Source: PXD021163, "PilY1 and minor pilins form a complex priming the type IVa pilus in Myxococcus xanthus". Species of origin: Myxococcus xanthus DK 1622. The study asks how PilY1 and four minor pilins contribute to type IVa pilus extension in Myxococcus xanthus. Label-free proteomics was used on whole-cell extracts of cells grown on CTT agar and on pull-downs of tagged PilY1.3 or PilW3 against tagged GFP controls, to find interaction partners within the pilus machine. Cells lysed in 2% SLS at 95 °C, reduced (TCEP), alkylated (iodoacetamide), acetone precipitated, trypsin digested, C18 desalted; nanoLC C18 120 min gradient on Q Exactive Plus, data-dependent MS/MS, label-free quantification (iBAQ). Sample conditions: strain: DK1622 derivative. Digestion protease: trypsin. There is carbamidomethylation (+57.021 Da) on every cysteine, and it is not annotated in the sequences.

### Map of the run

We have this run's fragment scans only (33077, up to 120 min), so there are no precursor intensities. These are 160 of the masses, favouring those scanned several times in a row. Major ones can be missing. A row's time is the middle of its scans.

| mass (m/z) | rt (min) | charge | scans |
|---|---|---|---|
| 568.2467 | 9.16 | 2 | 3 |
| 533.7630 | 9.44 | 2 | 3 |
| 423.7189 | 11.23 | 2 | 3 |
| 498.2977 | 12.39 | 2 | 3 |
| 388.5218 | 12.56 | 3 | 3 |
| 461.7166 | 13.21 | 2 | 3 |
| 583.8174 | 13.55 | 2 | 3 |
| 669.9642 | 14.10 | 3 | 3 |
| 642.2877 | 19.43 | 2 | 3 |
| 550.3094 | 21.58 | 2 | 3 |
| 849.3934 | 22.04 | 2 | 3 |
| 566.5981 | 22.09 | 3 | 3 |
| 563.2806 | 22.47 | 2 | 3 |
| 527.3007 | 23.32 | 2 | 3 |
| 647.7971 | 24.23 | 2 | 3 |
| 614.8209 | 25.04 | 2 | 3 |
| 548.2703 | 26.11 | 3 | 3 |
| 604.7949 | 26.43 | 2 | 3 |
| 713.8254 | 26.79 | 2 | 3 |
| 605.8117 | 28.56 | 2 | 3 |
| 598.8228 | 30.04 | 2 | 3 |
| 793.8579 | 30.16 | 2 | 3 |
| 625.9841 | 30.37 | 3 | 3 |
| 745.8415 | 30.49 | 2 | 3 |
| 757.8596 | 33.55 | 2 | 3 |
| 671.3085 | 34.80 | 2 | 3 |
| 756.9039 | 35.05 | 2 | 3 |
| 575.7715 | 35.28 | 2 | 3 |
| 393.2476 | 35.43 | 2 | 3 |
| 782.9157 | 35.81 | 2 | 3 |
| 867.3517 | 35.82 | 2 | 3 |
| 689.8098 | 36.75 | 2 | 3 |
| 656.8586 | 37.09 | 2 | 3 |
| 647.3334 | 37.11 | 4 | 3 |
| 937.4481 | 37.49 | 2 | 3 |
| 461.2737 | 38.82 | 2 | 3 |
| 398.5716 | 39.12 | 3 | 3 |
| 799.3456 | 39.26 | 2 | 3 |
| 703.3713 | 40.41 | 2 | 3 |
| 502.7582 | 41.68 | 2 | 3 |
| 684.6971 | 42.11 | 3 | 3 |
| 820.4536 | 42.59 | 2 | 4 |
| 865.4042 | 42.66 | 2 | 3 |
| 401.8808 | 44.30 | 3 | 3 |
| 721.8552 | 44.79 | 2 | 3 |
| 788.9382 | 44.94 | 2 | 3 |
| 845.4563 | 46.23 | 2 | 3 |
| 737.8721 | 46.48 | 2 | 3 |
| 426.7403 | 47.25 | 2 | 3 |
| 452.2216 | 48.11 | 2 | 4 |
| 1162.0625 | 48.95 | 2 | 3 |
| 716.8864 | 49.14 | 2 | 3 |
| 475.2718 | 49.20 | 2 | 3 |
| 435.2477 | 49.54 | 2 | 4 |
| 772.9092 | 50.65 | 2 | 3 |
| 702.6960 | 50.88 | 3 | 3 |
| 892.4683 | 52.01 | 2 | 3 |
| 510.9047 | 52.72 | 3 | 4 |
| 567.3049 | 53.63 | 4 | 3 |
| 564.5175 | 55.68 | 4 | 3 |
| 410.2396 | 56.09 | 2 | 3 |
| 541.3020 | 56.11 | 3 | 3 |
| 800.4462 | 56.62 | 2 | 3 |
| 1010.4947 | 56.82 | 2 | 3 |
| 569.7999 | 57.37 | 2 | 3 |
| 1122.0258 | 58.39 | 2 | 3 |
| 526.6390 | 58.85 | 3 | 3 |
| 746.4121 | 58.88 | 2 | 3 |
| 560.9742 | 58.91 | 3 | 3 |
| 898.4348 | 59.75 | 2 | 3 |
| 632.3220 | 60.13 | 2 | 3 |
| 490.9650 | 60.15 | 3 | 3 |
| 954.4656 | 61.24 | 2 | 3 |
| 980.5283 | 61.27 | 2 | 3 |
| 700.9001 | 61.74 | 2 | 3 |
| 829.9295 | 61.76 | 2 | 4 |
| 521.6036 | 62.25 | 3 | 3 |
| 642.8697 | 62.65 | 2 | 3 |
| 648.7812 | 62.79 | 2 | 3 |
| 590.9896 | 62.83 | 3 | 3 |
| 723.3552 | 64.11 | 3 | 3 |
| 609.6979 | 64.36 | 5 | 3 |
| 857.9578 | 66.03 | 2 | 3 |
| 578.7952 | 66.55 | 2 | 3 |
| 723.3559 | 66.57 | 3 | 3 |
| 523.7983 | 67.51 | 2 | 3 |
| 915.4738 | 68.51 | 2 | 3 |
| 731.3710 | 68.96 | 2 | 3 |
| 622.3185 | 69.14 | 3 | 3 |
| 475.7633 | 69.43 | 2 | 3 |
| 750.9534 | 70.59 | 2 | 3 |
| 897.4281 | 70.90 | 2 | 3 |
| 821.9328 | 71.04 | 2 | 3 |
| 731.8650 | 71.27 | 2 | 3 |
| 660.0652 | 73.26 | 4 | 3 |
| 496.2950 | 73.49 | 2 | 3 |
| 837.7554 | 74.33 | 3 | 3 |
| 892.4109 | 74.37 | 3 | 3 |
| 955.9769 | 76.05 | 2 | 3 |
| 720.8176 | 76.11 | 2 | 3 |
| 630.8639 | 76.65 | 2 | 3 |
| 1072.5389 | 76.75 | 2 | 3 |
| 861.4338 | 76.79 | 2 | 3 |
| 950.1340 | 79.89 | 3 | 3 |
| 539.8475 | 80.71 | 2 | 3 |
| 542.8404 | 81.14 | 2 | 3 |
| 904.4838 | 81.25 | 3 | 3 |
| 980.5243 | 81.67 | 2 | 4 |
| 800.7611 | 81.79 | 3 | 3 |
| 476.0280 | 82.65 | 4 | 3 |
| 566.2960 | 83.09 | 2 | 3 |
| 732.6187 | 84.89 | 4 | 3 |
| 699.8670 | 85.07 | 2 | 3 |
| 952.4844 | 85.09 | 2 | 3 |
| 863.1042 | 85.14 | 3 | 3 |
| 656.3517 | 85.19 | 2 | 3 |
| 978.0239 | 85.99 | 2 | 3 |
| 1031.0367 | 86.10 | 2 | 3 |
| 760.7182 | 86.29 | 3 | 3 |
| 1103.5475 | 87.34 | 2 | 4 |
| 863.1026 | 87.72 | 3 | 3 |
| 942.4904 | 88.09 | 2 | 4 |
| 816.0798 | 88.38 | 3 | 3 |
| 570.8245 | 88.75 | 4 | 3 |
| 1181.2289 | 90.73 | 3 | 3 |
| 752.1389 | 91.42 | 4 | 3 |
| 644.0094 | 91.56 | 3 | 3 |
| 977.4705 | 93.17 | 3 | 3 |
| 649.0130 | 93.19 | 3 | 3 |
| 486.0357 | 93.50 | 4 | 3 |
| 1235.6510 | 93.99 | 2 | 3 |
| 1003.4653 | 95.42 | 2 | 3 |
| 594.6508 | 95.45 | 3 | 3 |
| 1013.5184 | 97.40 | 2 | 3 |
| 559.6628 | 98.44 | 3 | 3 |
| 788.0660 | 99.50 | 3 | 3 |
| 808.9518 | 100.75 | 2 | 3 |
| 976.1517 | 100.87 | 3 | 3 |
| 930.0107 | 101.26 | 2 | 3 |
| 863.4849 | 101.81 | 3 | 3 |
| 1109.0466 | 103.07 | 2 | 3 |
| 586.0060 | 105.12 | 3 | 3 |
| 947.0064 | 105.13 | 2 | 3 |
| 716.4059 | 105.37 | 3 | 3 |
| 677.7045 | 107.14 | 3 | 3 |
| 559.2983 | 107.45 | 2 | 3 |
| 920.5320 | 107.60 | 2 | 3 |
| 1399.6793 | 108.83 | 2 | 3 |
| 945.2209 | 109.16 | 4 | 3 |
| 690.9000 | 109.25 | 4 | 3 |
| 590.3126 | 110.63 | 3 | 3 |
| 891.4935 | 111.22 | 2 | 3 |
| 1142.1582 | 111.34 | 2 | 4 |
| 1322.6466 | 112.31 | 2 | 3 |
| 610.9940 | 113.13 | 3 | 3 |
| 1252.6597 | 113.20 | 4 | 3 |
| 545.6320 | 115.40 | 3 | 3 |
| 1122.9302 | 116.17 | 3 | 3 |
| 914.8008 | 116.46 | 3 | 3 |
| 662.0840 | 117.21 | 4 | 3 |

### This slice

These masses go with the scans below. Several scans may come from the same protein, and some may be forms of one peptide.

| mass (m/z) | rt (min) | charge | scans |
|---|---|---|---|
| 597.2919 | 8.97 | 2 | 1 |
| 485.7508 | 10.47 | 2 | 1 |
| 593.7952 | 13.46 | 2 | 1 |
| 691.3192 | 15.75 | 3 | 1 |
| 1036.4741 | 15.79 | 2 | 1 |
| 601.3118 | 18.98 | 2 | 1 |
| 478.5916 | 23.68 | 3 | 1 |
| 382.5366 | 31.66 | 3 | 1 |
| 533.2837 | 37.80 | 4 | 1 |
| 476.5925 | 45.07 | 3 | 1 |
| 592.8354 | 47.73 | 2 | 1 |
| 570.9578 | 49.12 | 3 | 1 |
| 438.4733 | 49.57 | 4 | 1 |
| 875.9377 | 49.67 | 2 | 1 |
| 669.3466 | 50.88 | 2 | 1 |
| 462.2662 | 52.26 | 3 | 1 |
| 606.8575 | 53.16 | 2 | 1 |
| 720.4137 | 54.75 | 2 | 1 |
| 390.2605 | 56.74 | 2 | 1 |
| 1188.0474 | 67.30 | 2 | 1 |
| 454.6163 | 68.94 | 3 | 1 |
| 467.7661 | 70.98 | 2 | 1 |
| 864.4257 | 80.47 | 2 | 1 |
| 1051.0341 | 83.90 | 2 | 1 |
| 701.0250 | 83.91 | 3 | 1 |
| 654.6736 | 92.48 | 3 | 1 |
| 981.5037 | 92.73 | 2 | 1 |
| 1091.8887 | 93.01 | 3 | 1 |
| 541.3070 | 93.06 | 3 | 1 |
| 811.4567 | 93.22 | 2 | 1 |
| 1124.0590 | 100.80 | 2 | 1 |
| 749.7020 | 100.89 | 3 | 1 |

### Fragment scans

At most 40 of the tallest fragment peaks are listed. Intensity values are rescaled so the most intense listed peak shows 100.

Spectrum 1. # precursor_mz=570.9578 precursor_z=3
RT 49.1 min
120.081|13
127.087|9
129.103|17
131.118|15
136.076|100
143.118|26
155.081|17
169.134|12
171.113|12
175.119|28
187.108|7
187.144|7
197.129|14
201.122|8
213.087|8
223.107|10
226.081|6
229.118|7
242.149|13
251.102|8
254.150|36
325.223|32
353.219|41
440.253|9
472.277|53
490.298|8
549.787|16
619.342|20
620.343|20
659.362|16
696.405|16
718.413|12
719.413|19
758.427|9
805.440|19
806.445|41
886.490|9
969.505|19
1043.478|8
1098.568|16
Assigned peaks:
  175.119 y1
  659.362 y5
  758.427 y6
  886.490 y8
  1098.568 y10
  549.787 y10++
  242.149 b2
  120.081 F immonium
Plausible peptides:
#1 LQQNEPDGAVSHFLR (90%)

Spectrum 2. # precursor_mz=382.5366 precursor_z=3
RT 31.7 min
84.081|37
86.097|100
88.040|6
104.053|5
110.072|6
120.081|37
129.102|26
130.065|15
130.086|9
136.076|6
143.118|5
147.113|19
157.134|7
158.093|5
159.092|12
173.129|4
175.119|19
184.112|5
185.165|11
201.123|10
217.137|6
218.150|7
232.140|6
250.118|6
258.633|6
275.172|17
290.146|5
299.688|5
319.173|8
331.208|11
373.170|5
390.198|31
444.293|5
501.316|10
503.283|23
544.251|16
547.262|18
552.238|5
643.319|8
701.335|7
Assigned peaks:
  147.113 y1
  275.172 y2
  390.198 y3
  503.283 y4
  643.319 b5
  129.102 y1-H2O
  130.086 y1-NH3
  373.170 y3-NH3
  84.081 K-NH3 immonium
  86.097 L/I immonium
  88.040 D immonium
  159.092 W immonium
Plausible peptides:
#1 KEWQALDQK (99%)

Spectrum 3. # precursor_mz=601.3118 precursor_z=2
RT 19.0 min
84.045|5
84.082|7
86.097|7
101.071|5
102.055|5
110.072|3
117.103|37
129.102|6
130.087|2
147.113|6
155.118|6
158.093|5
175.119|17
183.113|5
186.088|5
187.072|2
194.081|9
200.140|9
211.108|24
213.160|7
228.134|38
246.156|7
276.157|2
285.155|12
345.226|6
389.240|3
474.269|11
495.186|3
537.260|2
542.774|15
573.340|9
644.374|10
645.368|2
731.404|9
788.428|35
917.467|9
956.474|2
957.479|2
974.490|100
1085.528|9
Assigned peaks:
  175.119 y1
  246.156 y2
  345.226 y3
  474.269 y4
  573.340 y5
  644.374 y6
  731.404 y7
  788.428 y8
  917.467 y9
  974.490 y10
  228.134 b2
  285.155 b3
  956.474 b10
  158.093 y1-NH3
  957.479 y10-NH3
  1085.528 y11-NH3
  542.774 y11-H2O++
  211.108 b2-NH3
  200.140 a2
  186.088 internal QG
  187.072 internal GE
  84.045 E-H2O immonium
  101.071 Q immonium
  102.055 E immonium
Plausible peptides:
#1 VQGEGSAVEVAR (99%)

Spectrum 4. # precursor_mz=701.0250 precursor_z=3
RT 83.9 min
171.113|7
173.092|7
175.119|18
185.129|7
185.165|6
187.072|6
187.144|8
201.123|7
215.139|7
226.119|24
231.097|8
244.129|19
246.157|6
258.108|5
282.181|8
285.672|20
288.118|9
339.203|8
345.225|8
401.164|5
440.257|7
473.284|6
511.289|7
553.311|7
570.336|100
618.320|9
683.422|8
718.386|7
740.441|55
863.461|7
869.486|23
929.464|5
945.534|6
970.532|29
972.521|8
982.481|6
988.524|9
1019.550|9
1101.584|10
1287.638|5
Assigned peaks:
  175.119 y1
  345.225 y3
  473.284 y4
  570.336 y5
  285.672 y5++
  683.422 y6
  740.441 y7
  869.486 y8
  970.532 y9
  1287.638 y12
  244.129 b3
  929.464 b10
  553.311 y5-NH3
  226.119 b3-H2O
  339.203 b4-H2O
  511.289 b6-H2O
  982.481 b11-H2O
  171.113 internal GL
  173.092 internal AT
  187.072 internal AD
  187.144 internal TL-CO
  215.139 internal TL
  231.097 internal TE
  258.108 internal AAD
  288.118 internal TEG
  401.164 internal ADVD
Plausible peptides:
#1 AATLTAADVDAMTEGLPQGLR (99%)

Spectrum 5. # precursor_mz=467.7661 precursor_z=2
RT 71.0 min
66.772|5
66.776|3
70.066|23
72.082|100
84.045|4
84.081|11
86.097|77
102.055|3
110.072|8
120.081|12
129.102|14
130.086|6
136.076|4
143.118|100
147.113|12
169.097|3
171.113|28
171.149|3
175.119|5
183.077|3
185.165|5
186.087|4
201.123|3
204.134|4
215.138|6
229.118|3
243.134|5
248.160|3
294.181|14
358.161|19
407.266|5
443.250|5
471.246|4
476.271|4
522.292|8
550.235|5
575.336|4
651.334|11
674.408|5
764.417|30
Assigned peaks:
  147.113 y1
  294.181 y2
  407.266 y3
  522.292 y4
  651.334 y5
  764.417 y6
  171.113 b2
  129.102 y1-H2O
  130.086 y1-NH3
  143.118 a2
  201.123 internal DL-CO
  215.138 internal LE-CO
  229.118 internal DL
  243.134 internal LE
  358.161 internal LED
  471.246 internal LEDL
  72.082 V immonium
  84.045 E-H2O immonium
  84.081 K-NH3 immonium
  86.097 L/I immonium
  102.055 E immonium
  120.081 F immonium
Plausible peptides:
#1 AVLEDLFK (99%)

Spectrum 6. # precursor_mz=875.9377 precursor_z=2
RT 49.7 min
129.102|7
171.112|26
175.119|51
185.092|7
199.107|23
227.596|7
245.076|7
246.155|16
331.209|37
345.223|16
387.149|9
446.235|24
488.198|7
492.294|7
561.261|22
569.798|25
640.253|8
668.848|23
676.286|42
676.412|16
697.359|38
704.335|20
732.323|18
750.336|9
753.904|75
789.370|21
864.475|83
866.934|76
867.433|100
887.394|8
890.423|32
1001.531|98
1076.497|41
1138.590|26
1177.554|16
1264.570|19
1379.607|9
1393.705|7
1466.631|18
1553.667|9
Assigned peaks:
  175.119 y1
  246.155 y2
  345.223 y3
  492.294 y4
  676.412 y6
  864.475 y8
  1001.531 y9
  1138.590 y10
  569.798 y10++
  668.848 y12++
  1393.705 y13
  697.359 y13++
  753.904 y14++
  245.076 b2
  750.336 b7
  887.394 b8
  732.323 b7-H2O
  866.934 p-H2O++
  171.112 internal LG
  199.107 internal PT
  867.433 p-H2O++ isotope
Plausible peptides:
#1 EDLGPTHHGMALFVAR (99%)

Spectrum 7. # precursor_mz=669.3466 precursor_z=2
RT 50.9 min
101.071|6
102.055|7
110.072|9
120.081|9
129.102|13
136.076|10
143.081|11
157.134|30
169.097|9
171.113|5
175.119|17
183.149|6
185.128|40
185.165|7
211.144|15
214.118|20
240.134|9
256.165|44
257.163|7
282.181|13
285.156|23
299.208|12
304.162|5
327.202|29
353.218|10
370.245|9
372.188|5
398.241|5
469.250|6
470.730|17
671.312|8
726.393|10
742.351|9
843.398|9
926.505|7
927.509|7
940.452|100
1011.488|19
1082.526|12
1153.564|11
Assigned peaks:
  175.119 y1
  304.162 y2
  671.312 y5
  742.351 y6
  843.398 y7
  940.452 y8
  470.730 y8++
  1011.488 y9
  1082.526 y10
  1153.564 y11
  185.128 b2
  256.165 b3
  327.202 b4
  398.241 b5
  157.134 a2
  299.208 a4
  370.245 a5
  143.081 internal AA
  169.097 internal AP
  214.118 internal AAA
  240.134 internal AAP
  102.055 E immonium
  120.081 F immonium
  136.076 Y immonium
Plausible peptides:
#1 ALAAAPTAGYFER (99%)
Probably co-isolated: EKNPLEPAVVTVGSIHGGAK, charge 3, m/z 668.37; its peaks: b3 372.188, y5 469.250, y8 726.393, y10 926.505

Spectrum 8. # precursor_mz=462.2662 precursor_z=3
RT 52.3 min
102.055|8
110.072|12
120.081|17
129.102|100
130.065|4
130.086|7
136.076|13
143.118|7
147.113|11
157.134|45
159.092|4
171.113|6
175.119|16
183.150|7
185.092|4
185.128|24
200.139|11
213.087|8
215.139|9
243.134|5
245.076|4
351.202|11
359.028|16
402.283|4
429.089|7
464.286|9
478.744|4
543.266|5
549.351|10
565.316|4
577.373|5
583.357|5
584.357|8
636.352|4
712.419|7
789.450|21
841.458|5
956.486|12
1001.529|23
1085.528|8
Assigned peaks:
  147.113 y1
  351.202 y3
  464.286 y4
  577.373 y5
  789.450 y7
  1001.529 y9
  565.316 y10++
  636.352 y12++
  185.128 b2
  129.102 y1-H2O
  130.086 y1-NH3
  157.134 a2
  120.081 F immonium
Plausible peptides:
#1 IAAKPDPDIIGFK (99%)
Probably co-isolated: IALEDEYFVKR, charge 3, m/z 461.58; its peaks: y1 175.119, y3 402.283, y4 549.351, y6 841.458, y7 956.486, y8 1085.528

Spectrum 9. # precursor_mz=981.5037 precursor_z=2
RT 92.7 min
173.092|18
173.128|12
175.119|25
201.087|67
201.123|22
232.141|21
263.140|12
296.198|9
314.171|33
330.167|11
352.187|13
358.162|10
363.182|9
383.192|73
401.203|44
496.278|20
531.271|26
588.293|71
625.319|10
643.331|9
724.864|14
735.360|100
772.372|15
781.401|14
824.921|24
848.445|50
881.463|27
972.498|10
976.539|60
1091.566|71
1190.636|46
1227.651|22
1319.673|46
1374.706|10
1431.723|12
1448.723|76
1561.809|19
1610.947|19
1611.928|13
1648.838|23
Assigned peaks:
  175.119 y1
  232.141 y2
  363.182 y3
  531.271 y5
  588.293 y6
  735.360 y7
  848.445 y8
  976.539 y9
  1091.566 y10
  1190.636 y11
  1319.673 y12
  1448.723 y13
  724.864 y13++
  1561.809 y14
  781.401 y14++
  1648.838 y15
  824.921 y15++
  881.463 y16++
  201.087 b2
  314.171 b3
  401.203 b4
  643.331 b6
  772.372 b7
  1227.651 b11
  1374.706 b12
  383.192 b4-H2O
  496.278 b5-H2O
  625.319 b6-H2O
  173.092 a2
  972.498 p-H2O++
  173.128 internal LS-CO
  201.123 internal LS
  330.167 internal ELS
  358.162 internal EEV
Plausible peptides:
#1 AELSIEEVDKIFGPAMGR (90%)

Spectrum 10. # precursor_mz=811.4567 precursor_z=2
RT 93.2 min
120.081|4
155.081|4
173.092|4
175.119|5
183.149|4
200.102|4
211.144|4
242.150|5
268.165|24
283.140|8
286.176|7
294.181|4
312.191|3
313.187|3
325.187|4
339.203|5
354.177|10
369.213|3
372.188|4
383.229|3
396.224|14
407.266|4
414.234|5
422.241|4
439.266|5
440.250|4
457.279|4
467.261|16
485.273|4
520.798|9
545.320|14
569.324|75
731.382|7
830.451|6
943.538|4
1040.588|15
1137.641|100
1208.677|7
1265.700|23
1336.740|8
Assigned peaks:
  175.119 y1
  545.320 y4
  731.382 y6
  830.451 y7
  943.538 y8
  1040.588 y9
  520.798 y9++
  1137.641 y10
  569.324 y10++
  1208.677 y11
  1265.700 y12
  1336.740 y13
  173.092 b2
  286.176 b3
  414.234 b5
  485.273 b6
  155.081 b2-H2O
  268.165 b3-H2O
  339.203 b4-H2O
  396.224 b5-H2O
  467.261 b6-H2O
  457.279 a6
  183.149 internal PL-CO
  200.102 internal AGA
  211.144 internal PL
  242.150 internal LAG
  313.187 internal LAGA
  407.266 internal PPLV
Plausible peptides:
#1 ATLAGAPPLVADAIWR (99%)

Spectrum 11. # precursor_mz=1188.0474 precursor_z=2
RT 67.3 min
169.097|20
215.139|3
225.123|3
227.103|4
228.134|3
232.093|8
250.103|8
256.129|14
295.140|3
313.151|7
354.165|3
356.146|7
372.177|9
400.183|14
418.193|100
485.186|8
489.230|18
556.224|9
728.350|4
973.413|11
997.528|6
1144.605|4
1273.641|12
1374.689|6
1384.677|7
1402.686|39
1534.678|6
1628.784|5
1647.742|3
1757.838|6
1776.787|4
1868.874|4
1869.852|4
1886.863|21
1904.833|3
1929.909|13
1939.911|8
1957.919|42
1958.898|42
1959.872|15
Assigned peaks:
  250.103 y3
  418.193 y5
  489.230 y6
  973.413 y10
  1534.678 y14
  1647.742 y15
  1776.787 y16
  1904.833 y17
  372.177 b3
  728.350 b6
  997.528 b8
  1144.605 b9
  1273.641 b10
  1402.686 b11
  1628.784 b13
  1757.838 b14
  1886.863 b15
  1957.919 b16
  232.093 y3-H2O
  400.183 y5-H2O
  225.123 b2-H2O
  354.165 b3-H2O
  1384.677 b11-H2O
  1868.874 b15-H2O
  1869.852 b15-NH3
  1939.911 b16-H2O
  215.139 a2
  1374.689 a11
  1929.909 a16
  169.097 internal AP
  227.103 internal EP
  228.134 internal VQ
  256.129 internal PAS
  313.151 internal PASG
  356.146 internal EEP
  485.186 internal EEPE
  556.224 internal PEEEA
Plausible peptides:
#1 ELEVQEIRFEEPEEEAPASGS (99%)

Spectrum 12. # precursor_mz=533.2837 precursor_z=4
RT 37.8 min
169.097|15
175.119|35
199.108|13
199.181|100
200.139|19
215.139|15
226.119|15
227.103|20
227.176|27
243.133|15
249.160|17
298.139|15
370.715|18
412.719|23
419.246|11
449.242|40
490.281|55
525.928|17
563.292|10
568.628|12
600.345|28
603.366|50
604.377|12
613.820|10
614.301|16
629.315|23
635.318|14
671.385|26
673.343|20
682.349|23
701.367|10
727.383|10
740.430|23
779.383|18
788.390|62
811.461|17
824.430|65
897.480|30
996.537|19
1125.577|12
Assigned peaks:
  175.119 y1
  419.246 y3
  490.281 y4
  603.366 y5
  740.430 y6
  370.715 y6++
  811.461 y7
  996.537 y9
  1125.577 y10
  563.292 y10++
  613.820 y11++
  682.349 y12++
  788.390 y14++
  525.928 y14+++
  568.628 y15+++
  635.318 y17+++
  227.176 b2
  673.343 y12-H2O++
  779.383 y14-H2O++
  199.181 a2
  200.139 internal AK
  215.139 internal LE-CO
  243.133 internal LE
Plausible peptides:
#1 LLEAKPDHTEGQAHLAMLR (99%)

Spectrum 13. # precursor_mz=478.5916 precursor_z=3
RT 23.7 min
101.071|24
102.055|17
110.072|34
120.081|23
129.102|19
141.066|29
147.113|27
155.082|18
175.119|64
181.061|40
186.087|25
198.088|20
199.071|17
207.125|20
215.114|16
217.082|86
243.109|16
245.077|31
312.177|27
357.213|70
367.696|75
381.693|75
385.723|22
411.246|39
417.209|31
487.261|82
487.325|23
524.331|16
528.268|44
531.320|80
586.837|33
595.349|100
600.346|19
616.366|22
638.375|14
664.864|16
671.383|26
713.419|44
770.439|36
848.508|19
Assigned peaks:
  175.119 y1
  312.177 y2
  411.246 y3
  524.331 y4
  638.375 y5
  848.508 y7
  531.320 y9++
  595.349 y10++
  245.077 b2
  586.837 y10-NH3++
  217.082 a2
  101.071 Q immonium
  102.055 E immonium
  110.072 H immonium
Plausible peptides:
#1 DEQGRPLNIVHR (99%)

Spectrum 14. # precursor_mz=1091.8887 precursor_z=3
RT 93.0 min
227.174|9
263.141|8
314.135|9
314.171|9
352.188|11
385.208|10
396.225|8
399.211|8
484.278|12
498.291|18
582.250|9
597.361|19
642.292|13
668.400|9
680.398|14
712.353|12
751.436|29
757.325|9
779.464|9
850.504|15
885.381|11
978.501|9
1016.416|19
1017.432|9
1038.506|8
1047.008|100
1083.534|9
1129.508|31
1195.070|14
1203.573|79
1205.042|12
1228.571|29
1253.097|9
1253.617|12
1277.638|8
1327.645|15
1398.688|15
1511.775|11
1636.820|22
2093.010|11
Assigned peaks:
  399.211 y3
  642.292 y5
  757.325 y6
  885.381 y7
  1016.416 y8
  1129.508 y9
  1228.571 y10
  1327.645 y11
  1398.688 y12
  1511.775 y13
  2093.010 y19
  1047.008 y19++
  1203.573 y22++
  1253.097 y23++
  227.174 b2
  498.291 b5
  597.361 b6
  668.400 b7
  1038.506 y19-NH3++
  1195.070 y22-NH3++
  751.436 b8-H2O
  850.504 b9-H2O
  314.135 internal PTD
  314.171 internal LEA
  385.208 internal LEAA
  582.250 internal PGPTND
Plausible peptides:
#1 LLEAAVATVPTDPGPTNDLAVVLMQDNEHSR (99%)

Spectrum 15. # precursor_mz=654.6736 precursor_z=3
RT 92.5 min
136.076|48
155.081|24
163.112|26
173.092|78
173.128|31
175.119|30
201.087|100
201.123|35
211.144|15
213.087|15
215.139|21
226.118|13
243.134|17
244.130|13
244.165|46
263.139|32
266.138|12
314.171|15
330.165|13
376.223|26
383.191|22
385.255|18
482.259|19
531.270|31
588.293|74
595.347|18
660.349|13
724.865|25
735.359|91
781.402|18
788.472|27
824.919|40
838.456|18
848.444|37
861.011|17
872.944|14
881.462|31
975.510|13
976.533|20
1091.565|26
The same neutral mass as scan 9, in a different charge state and at about the same time. The peaks in common include scan 9's y7, y8, y9, y10, y13++, y14++, y15++ and y16++.
Assigned peaks:
  175.119 y1
  531.270 y5
  266.138 y5++
  588.293 y6
  735.359 y7
  848.444 y8
  976.533 y9
  1091.565 y10
  660.349 y12++
  724.865 y13++
  781.402 y14++
  824.919 y15++
  881.462 y16++
  201.087 b2
  314.171 b3
  872.944 y16-NH3++
  383.191 b4-H2O
  173.092 a2
  155.081 internal GP
  173.128 internal LS-CO
  201.123 internal LS
  215.139 internal EL-CO
  226.118 internal GPA
  243.134 internal EL
  244.130 internal DK
  330.165 internal ELS
Plausible peptides:
#1 AELSIEEVDKIFGPAMGR (90%)

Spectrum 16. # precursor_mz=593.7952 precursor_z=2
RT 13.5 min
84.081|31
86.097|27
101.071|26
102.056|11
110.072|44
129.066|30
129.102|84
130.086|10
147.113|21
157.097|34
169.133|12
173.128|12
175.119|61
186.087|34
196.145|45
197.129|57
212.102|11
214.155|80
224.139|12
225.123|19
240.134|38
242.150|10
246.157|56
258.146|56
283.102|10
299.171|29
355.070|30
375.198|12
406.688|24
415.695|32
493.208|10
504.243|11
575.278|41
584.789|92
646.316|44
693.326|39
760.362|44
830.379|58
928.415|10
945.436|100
Assigned peaks:
  175.119 y1
  246.157 y2
  375.198 y3
  504.243 y4
  575.278 y5
  646.316 y6
  760.362 y7
  945.436 y9
  242.150 b2
  299.171 b3
  928.415 y9-NH3
  224.139 b2-H2O
  225.123 b2-NH3
  101.071 a1
  214.155 a2
  584.789 p-H2O++
  186.087 internal GQ
  86.097 L/I immonium
  102.056 E immonium
Plausible peptides:
#1 QIGQNAAEEAR (99%)

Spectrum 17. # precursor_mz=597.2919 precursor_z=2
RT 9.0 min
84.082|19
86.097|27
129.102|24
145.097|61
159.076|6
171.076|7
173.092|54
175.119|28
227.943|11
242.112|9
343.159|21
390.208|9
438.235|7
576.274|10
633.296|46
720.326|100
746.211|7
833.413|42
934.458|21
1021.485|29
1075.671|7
Assigned peaks:
  175.119 y1
  390.208 y3
  576.274 y5
  633.296 y6
  720.326 y7
  833.413 y8
  934.458 y9
  1021.485 y10
  173.092 b2
  242.112 b3-H2O
  343.159 b4-H2O
  145.097 a2
  159.076 internal AS
  86.097 L/I immonium
Plausible peptides:
#1 TASTLSGGESQR (99%)

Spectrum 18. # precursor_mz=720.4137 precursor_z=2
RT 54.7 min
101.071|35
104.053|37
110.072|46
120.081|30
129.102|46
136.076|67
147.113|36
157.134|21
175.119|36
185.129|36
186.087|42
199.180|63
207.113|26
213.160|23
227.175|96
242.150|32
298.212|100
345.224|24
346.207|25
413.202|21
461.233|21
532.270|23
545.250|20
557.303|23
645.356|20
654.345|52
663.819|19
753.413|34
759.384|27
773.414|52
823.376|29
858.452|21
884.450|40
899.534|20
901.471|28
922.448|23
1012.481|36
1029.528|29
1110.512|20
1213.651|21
Assigned peaks:
  147.113 y1
  346.207 y3
  461.233 y4
  532.270 y5
  645.356 y6
  773.414 y8
  901.471 y9
  1029.528 y10
  1213.651 y12
  227.175 b2
  298.212 b3
  129.102 y1-H2O
  884.450 y9-NH3
  199.180 a2
  242.150 internal GAL
  101.071 Q immonium
Plausible peptides:
#1 LLALQQGALADAQK (99%)

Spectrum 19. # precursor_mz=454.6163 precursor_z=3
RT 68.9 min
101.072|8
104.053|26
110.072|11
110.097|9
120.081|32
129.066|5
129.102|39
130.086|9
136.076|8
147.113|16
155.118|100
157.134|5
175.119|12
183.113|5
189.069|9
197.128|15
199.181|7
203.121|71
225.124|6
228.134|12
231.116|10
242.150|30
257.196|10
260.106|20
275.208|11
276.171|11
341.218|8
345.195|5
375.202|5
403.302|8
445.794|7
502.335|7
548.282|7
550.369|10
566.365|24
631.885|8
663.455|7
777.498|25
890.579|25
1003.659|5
Assigned peaks:
  147.113 y1
  275.208 y2
  403.302 y3
  550.369 y4
  663.455 y5
  777.498 y6
  890.579 y7
  445.794 y7++
  1003.659 y8
  502.335 y8++
  566.365 y10++
  631.885 y11++
  231.116 b2
  129.102 y1-H2O
  130.086 y1-NH3
  257.196 y2-H2O
  203.121 a2
  101.072 internal GA-CO
  129.066 internal GA
  189.069 internal MG
  228.134 internal LN
  242.150 internal GAI
  260.106 internal MGA
  276.171 internal FK
  341.218 internal ILN
  375.202 internal NLF
  104.053 M immonium
  120.081 F immonium
Plausible peptides:
#1 VMGAILNLFKKK (99%)

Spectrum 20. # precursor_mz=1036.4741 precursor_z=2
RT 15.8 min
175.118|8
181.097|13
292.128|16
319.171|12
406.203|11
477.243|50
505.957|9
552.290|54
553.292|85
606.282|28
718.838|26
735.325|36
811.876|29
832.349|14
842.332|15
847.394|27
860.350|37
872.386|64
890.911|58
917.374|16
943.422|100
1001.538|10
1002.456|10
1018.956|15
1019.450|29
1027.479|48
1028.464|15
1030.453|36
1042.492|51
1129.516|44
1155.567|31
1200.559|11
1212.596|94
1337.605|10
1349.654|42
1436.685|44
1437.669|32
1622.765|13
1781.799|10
Assigned peaks:
  175.118 y1
  319.171 y3
  406.203 y4
  477.243 y5
  606.282 y6
  735.325 y7
  872.386 y8
  943.422 y9
  1042.492 y10
  1155.567 y11
  1212.596 y12
  1349.654 y13
  1436.685 y14
  718.838 y14++
  1622.765 y16
  811.876 y16++
  847.394 y17++
  890.911 y18++
  292.128 b2
  860.350 b8
  917.374 b9
  1030.453 b10
  1129.516 b11
  1200.559 b12
  1337.605 b13
  842.332 b8-H2O
  1002.456 a10
  1027.479 p-H2O++
Plausible peptides:
#1 YQSAGESHGLVAHEEASSGR (99%)

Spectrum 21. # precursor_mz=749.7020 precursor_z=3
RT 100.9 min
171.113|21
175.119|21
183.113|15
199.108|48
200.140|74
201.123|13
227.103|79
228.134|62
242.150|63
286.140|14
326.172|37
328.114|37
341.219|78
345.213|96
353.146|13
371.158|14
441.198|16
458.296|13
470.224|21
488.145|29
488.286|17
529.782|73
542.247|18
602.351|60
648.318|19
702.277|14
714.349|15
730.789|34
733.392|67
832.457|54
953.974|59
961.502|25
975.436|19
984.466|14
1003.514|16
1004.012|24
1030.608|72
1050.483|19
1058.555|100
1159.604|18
Assigned peaks:
  345.213 y3
  458.296 y4
  602.351 y6
  733.392 y7
  832.457 y8
  961.502 y9
  1058.555 y10
  529.782 y10++
  1159.604 y11
  228.134 b2
  341.219 b3
  488.286 b4
  648.318 b5
  200.140 a2
  171.113 internal TP-CO
  183.113 internal SL-H2O
  199.108 internal TP
  201.123 internal SL
  227.103 internal PE
  326.172 internal PEV
  328.114 internal PDD
  441.198 internal PDDI
  488.145 internal CPDD
  542.247 internal PDDIT
Plausible peptides:
#1 NLLFCPDDITPEVMGSLPTK (90%)

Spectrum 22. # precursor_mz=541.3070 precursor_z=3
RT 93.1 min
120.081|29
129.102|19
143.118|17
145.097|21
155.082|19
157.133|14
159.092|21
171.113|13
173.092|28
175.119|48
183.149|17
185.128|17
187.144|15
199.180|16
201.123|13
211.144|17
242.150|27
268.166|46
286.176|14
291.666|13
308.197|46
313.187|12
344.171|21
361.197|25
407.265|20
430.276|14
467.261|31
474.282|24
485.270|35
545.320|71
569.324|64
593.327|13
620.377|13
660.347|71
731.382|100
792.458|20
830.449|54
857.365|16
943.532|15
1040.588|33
The same neutral mass as scan 10, at another charge and at about the same time. Shared peaks include scan 10's b6, y1, y4, y6, y7, y8, y9 and y10++.
Assigned peaks:
  175.119 y1
  361.197 y2
  474.282 y3
  545.320 y4
  660.347 y5
  731.382 y6
  830.449 y7
  943.532 y8
  1040.588 y9
  569.324 y10++
  173.092 b2
  286.176 b3
  485.270 b6
  792.458 b9
  344.171 y2-NH3
  155.082 b2-H2O
  268.166 b3-H2O
  467.261 b6-H2O
  145.097 a2
  143.118 internal VA-CO
  157.133 internal LA-CO
  171.113 internal VA
  183.149 internal PL-CO
  185.128 internal LA
  211.144 internal PL
  242.150 internal LAG
  308.197 internal PPL
  313.187 internal LAGA
  407.265 internal PPLV
  593.327 internal PPLVAD
  159.092 W immonium
Plausible peptides:
#1 ATLAGAPPLVADAIWR (99%)

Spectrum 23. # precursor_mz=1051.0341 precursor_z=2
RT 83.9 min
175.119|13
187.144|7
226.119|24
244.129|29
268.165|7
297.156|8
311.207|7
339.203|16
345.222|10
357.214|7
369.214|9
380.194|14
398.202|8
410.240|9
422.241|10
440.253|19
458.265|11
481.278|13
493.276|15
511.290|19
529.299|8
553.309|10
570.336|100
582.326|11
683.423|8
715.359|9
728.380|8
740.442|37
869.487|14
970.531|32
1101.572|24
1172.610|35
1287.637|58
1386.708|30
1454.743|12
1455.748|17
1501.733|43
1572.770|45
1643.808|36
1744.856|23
Same neutral mass as scan 4, in a different charge state and at about the same time. Shared peaks include that scan's y1, y3, y5, y6, y7, y8, y9 and y12.
Assigned peaks:
  175.119 y1
  345.222 y3
  570.336 y5
  683.423 y6
  740.442 y7
  869.487 y8
  970.531 y9
  1101.572 y10
  1172.610 y11
  1287.637 y12
  1386.708 y13
  1501.733 y14
  1572.770 y15
  1643.808 y16
  1744.856 y17
  244.129 b3
  357.214 b4
  458.265 b5
  529.299 b6
  715.359 b8
  553.309 y5-NH3
  226.119 b3-H2O
  339.203 b4-H2O
  440.253 b5-H2O
  511.290 b6-H2O
  582.326 b7-H2O
  268.165 internal GLP
Plausible peptides:
#1 AATLTAADVDAMTEGLPQGLR (99%)

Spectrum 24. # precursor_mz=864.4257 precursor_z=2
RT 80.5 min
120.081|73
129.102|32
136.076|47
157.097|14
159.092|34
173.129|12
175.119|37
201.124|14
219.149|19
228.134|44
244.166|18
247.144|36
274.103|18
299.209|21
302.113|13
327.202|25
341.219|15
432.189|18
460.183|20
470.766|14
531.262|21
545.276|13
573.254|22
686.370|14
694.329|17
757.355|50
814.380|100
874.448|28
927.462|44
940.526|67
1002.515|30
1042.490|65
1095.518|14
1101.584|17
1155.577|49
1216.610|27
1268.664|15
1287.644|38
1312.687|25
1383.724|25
Assigned peaks:
  175.119 y1
  531.262 y7
  757.355 y9
  814.380 y10
  927.462 y11
  1042.490 y12
  1155.577 y13
  1268.664 y14
  274.103 b3
  460.183 b4
  432.189 a4
  159.092 W immonium
Plausible peptides:
#1 SADWLIDLGPEGGAGGGR (45%)
#2 SADWIIDLGPEGGAGGGR (45%)

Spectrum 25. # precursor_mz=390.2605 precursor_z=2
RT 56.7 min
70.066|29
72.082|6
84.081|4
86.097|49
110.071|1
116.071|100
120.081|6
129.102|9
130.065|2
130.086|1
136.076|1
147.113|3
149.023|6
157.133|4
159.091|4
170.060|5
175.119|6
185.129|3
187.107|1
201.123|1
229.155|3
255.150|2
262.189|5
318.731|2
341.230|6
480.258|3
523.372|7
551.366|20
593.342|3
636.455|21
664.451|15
Assigned peaks:
  116.071 y1
  229.155 y2
  185.129 b2
  341.230 b3
  551.366 b5
  664.451 b6
  157.133 a2
  523.372 a5
  636.455 a6
  70.066 P immonium
  86.097 L/I immonium
Plausible peptides:
#1 ALRPLLP (30%)
#2 AIRPLLP (30%)
#3 ALRPLIP (30%)

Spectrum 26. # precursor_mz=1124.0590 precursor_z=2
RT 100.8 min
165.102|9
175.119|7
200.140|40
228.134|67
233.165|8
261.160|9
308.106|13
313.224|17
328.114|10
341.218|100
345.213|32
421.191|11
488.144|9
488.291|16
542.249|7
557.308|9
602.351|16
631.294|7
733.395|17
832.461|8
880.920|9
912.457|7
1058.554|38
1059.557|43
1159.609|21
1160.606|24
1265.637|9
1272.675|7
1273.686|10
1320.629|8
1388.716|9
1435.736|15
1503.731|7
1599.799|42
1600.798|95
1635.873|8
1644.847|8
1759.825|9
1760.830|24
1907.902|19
Same neutral mass as scan 21, in a different charge state and at about the same time. The peaks in common include that scan's b3, b4, y3, y6, y7, y8, y10 and y11.
Assigned peaks:
  345.213 y3
  602.351 y6
  733.395 y7
  832.461 y8
  1058.554 y10
  1159.609 y11
  1272.675 y12
  1599.799 y15
  1759.825 y16
  228.134 b2
  341.218 b3
  488.291 b4
  631.294 b5-NH3
  200.140 a2
  313.224 a3
  233.165 internal LF-CO
  261.160 internal LF
  308.106 internal FC
  328.114 internal PDD
  421.191 internal LFC
  488.144 internal CPDD
  542.249 internal PDDIT
  1059.557 y10 isotope
  1160.606 y11 isotope
  1273.686 y12 isotope
Plausible peptides:
#1 NLLFCPDDITPEVMGSLPTK (99%)

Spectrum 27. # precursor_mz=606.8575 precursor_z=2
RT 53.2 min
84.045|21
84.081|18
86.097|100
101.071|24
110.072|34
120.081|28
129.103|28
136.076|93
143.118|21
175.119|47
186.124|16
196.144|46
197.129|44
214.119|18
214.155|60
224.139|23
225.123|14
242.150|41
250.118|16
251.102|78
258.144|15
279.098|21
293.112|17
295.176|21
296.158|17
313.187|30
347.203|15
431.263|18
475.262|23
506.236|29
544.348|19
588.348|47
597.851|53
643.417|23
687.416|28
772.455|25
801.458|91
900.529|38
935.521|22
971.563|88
Assigned peaks:
  175.119 y1
  347.203 y3
  475.262 y4
  588.348 y5
  687.416 y6
  801.458 y7
  900.529 y8
  971.563 y9
  242.150 b2
  313.187 b3
  224.139 b2-H2O
  225.123 b2-NH3
  295.176 b3-H2O
  296.158 b3-NH3
  101.071 a1
  214.155 a2
  597.851 p-H2O++
  186.124 internal VN-CO
  214.119 internal VN
  84.045 Q-NH3 immonium
  86.097 L/I immonium
Plausible peptides:
#1 QLAVNVLQTAR (99%)
Probably co-isolated: DYYEVLGVQK, charge 2, m/z 607.31; its peaks: b2 279.098, y4 431.263, y5 544.348, y6 643.417, y7 772.455, y8 935.521

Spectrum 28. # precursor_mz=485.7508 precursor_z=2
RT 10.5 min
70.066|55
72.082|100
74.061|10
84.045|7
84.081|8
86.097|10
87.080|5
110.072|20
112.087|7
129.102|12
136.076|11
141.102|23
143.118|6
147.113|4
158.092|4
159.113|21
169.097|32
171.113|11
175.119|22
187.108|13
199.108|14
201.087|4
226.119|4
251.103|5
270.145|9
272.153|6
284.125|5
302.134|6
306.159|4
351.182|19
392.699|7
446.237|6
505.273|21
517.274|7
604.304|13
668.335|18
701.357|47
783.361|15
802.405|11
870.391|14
Assigned peaks:
  175.119 y1
  446.237 y4
  517.274 y5
  604.304 y6
  701.357 y7
  351.182 y7++
  802.405 y8
  169.097 b2
  270.145 b3
  158.092 y1-NH3
  392.699 y8-H2O++
  141.102 a2
  171.113 internal PT-CO
  199.108 internal PT
  201.087 internal AE
  70.066 P immonium
  74.061 T immonium
  84.045 E-H2O immonium
  112.087 R-NH3 immonium
Plausible peptides:
#1 APTPSAAAER (99%)
Probably co-isolated: VSDYGTATR, charge 2, m/z 485.24; its peaks: b2 187.108, b3 302.134, y5 505.273, y6 668.335, y7 783.361, y8 870.391

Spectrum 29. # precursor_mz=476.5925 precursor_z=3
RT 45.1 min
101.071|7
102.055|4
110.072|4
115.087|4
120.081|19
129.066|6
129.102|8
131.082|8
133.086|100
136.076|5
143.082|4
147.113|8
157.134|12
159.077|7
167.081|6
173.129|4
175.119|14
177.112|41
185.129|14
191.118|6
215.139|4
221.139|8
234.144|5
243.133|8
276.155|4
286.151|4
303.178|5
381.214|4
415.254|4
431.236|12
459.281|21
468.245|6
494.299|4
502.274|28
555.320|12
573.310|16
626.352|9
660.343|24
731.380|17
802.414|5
Assigned peaks:
  175.119 y1
  303.178 y2
  431.236 y3
  502.274 y4
  573.310 y5
  660.343 y6
  731.380 y7
  802.414 y8
  185.129 b2
  626.352 b6
  286.151 y2-NH3
  157.134 a2
  101.071 Q immonium
  102.055 E immonium
Plausible peptides:
#1 LALEQAAASAAQQR (99%)

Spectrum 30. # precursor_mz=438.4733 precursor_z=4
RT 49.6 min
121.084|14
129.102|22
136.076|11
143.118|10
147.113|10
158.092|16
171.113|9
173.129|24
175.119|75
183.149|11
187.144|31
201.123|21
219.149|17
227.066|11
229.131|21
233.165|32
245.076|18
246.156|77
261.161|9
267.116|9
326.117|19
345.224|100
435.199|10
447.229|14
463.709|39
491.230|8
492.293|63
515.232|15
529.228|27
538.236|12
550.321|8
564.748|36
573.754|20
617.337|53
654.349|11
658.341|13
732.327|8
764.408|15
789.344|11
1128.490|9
Same neutral mass as scan 6, at another charge and at about the same time. Recurring here: that scan's b2, y1, y2, y3 and y4.
Assigned peaks:
  175.119 y1
  246.156 y2
  345.224 y3
  492.293 y4
  245.076 b2
  538.236 b10++
  573.754 b11++
  158.092 y1-NH3
  229.131 y2-NH3
  227.066 b2-H2O
  732.327 b7-H2O
  435.199 b8-H2O++
  463.709 b9-H2O++
  529.228 b10-H2O++
  1128.490 b11-H2O
  564.748 b11-H2O++
  143.118 internal LG-CO
  171.113 internal LG
  233.165 internal LF-CO
  261.161 internal LF
Plausible peptides:
#1 EDLGPTHHGMALFVAR (90%)

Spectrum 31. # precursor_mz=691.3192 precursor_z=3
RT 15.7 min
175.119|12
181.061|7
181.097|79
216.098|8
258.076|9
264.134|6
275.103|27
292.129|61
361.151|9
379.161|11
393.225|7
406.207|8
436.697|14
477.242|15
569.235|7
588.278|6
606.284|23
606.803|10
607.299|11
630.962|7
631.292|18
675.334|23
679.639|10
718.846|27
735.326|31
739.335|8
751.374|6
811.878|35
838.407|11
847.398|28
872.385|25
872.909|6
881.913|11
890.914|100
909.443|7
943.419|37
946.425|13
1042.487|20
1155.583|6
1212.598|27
Same neutral mass as scan 20, in a different charge state and at about the same time. Shared peaks include scan 20's y9, y10, y11, y12, y14++, y16++, y17++ and y18++.
Assigned peaks:
  175.119 y1
  406.207 y4
  477.242 y5
  606.284 y6
  735.326 y7
  872.385 y8
  436.697 y8++
  943.419 y9
  1042.487 y10
  1155.583 y11
  1212.598 y12
  606.803 y12++
  675.334 y13++
  718.846 y14++
  811.878 y16++
  847.398 y17++
  890.914 y18++
  292.129 b2
  379.161 b3
  588.278 y6-H2O
  881.913 y18-H2O++
  946.425 y19-NH3++
  275.103 b2-NH3
  361.151 b3-H2O
  264.134 a2
  216.098 internal QS
  607.299 y12++ isotope
Plausible peptides:
#1 YQSAGESHGLVAHEEASSGR (99%)

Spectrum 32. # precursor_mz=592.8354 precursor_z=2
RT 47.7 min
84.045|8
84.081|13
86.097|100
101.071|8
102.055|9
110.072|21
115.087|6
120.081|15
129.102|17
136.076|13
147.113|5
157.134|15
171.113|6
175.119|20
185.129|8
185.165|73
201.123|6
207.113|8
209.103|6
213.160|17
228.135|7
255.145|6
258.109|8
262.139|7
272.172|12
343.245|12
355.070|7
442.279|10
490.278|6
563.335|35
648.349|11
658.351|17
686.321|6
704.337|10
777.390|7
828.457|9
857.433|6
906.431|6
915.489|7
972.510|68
Assigned peaks:
  175.119 y1
  272.172 y2
  442.279 y4
  658.351 y6
  828.457 y8
  915.489 y9
  972.510 y10
  213.160 b2
  255.145 y2-NH3
  185.165 a2
  171.113 internal IG
  201.123 internal LS
  84.045 E-H2O immonium
  86.097 L/I immonium
  102.055 E immonium
Plausible peptides:
#1 VIGSGLSEGLPR (99%)

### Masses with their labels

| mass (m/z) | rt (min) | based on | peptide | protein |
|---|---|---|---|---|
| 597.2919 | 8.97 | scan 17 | TASTLSGGESQR | uvrA |
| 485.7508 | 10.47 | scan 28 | APTPSAAAER | xseA |
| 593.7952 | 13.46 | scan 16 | QIGQNAAEEAR | Lipopolysaccharide core biosynthesis mannosyltransferase (Q1D398) |
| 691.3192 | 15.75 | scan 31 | YQSAGESHGLVAHEEASSGR | non-specific serine/threonine protein kinase (Q1DAC3) |
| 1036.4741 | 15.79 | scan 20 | YQSAGESHGLVAHEEASSGR | non-specific serine/threonine protein kinase (Q1DAC3) |
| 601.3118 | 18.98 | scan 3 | VQGEGSAVEVAR | xseA |
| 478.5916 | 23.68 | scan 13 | DEQGRPLNIVHR | non-specific serine/threonine protein kinase (Q1DAC3) |
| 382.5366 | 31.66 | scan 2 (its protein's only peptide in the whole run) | KEWQALDQK | Rad50/SbcC-type AAA domain-containing protein (Q1D3U2) (rests on one peptide) |
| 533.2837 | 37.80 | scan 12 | LLEAKPDHTEGQAHLAMLR | Tetratricopeptide repeat protein (Q1CXK9) |
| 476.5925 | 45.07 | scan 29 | LALEQAAASAAQQR | Transcription factor zinc-finger domain-containing protein (Q1DCA5) |
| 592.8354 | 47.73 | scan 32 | VIGSGLSEGLPR | Lipopolysaccharide core biosynthesis mannosyltransferase (Q1D398) |
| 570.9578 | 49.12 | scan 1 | LQQNEPDGAVSHFLR | Tetratricopeptide repeat protein (Q1CXK9) |
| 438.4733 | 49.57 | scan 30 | EDLGPTHHGMALFVAR | non-specific serine/threonine protein kinase (Q1DAC3) |
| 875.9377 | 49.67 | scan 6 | EDLGPTHHGMALFVAR | non-specific serine/threonine protein kinase (Q1DAC3) |
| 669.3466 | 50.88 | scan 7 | ALAAAPTAGYFER | Tetratricopeptide repeat protein (Q1CXK9) |
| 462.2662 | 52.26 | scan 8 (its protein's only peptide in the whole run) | IAAKPDPDIIGFK | Type II secretion system protein, GspE family (Q1CWD4) (rests on one peptide) |
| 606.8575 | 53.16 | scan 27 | QLAVNVLQTAR | Lipoprotein (Q1D122) |
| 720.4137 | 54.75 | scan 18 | LLALQQGALADAQK | xseA |
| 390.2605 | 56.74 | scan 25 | ALRPLLP (I or L uncertain) | Lipopolysaccharide core biosynthesis mannosyltransferase (Q1D398) |
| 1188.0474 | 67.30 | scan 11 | ELEVQEIRFEEPEEEAPASGS | greA |
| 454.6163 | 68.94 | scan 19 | VMGAILNLFKKK | Transcription factor zinc-finger domain-containing protein (Q1DCA5) |
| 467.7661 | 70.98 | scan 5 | AVLEDLFK | Tetratricopeptide repeat protein (Q1CXK9) |
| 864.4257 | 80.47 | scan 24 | SADWLIDLGPEGGAGGGR (I or L uncertain) | uvrA |
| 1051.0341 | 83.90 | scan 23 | AATLTAADVDAMTEGLPQGLR | non-specific serine/threonine protein kinase (Q1DAC3) |
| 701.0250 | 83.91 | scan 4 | AATLTAADVDAMTEGLPQGLR | non-specific serine/threonine protein kinase (Q1DAC3) |
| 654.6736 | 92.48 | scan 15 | AELSIEEVDKIFGPAMGR | 3-hydroxyacyl-CoA dehydrogenase (Q1D233) |
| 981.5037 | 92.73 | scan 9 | AELSIEEVDKIFGPAMGR | 3-hydroxyacyl-CoA dehydrogenase (Q1D233) |
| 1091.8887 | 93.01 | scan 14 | LLEAAVATVPTDPGPTNDLAVVLMQDNEHSR | Tetratricopeptide repeat protein (Q1CXK9) |
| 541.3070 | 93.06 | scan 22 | ATLAGAPPLVADAIWR | non-specific serine/threonine protein kinase (Q1DAC3) |
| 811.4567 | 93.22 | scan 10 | ATLAGAPPLVADAIWR | non-specific serine/threonine protein kinase (Q1DAC3) |
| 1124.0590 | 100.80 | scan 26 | NLLFCPDDITPEVMGSLPTK | non-specific serine/threonine protein kinase (Q1DAC3) |
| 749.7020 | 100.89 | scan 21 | NLLFCPDDITPEVMGSLPTK | non-specific serine/threonine protein kinase (Q1DAC3) |

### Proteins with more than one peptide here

- Scans 1, 5, 7, 12 and 14: 5 peptides of Tetratricopeptide repeat protein (MXAN_6747, Q1CXK9). These scans cover residues 62-80, 94-106, 148-162, 208-215 and 297-327 of its 389 residues.
- Scans 3, 18 and 28: 3 peptides of Exodeoxyribonuclease 7 large subunit (xseA, Q1D3G0). These scans cover residues 173-184, 249-258 and 410-423 of its 500 residues.
- Scans 4, 6, 10, 13, 20, 21, 22, 23, 26, 30 and 31: 6 peptides of non-specific serine/threonine protein kinase (MXAN_2177, Q1DAC3). These scans cover residues 55-70, 183-194, 270-289, 301-337 and 352-371 of its 405 residues.
- Scans 16, 25 and 32: 3 peptides of Lipopolysaccharide core biosynthesis mannosyltransferase (MXAN_4713, Q1D398). These scans cover residues 37-48, 178-184 and 303-313 of its 335 residues.
- Scans 17 and 24: 2 peptides of UvrABC system protein A (uvrA, Q1D945). These scans cover residues 486-497 and 899-916 of its 966 residues.
- Scans 19 and 29: 2 peptides of Transcription factor zinc-finger domain-containing protein (MXAN_1461, Q1DCA5). These scans cover residues 33-46 and 105-116 of its 116 residues.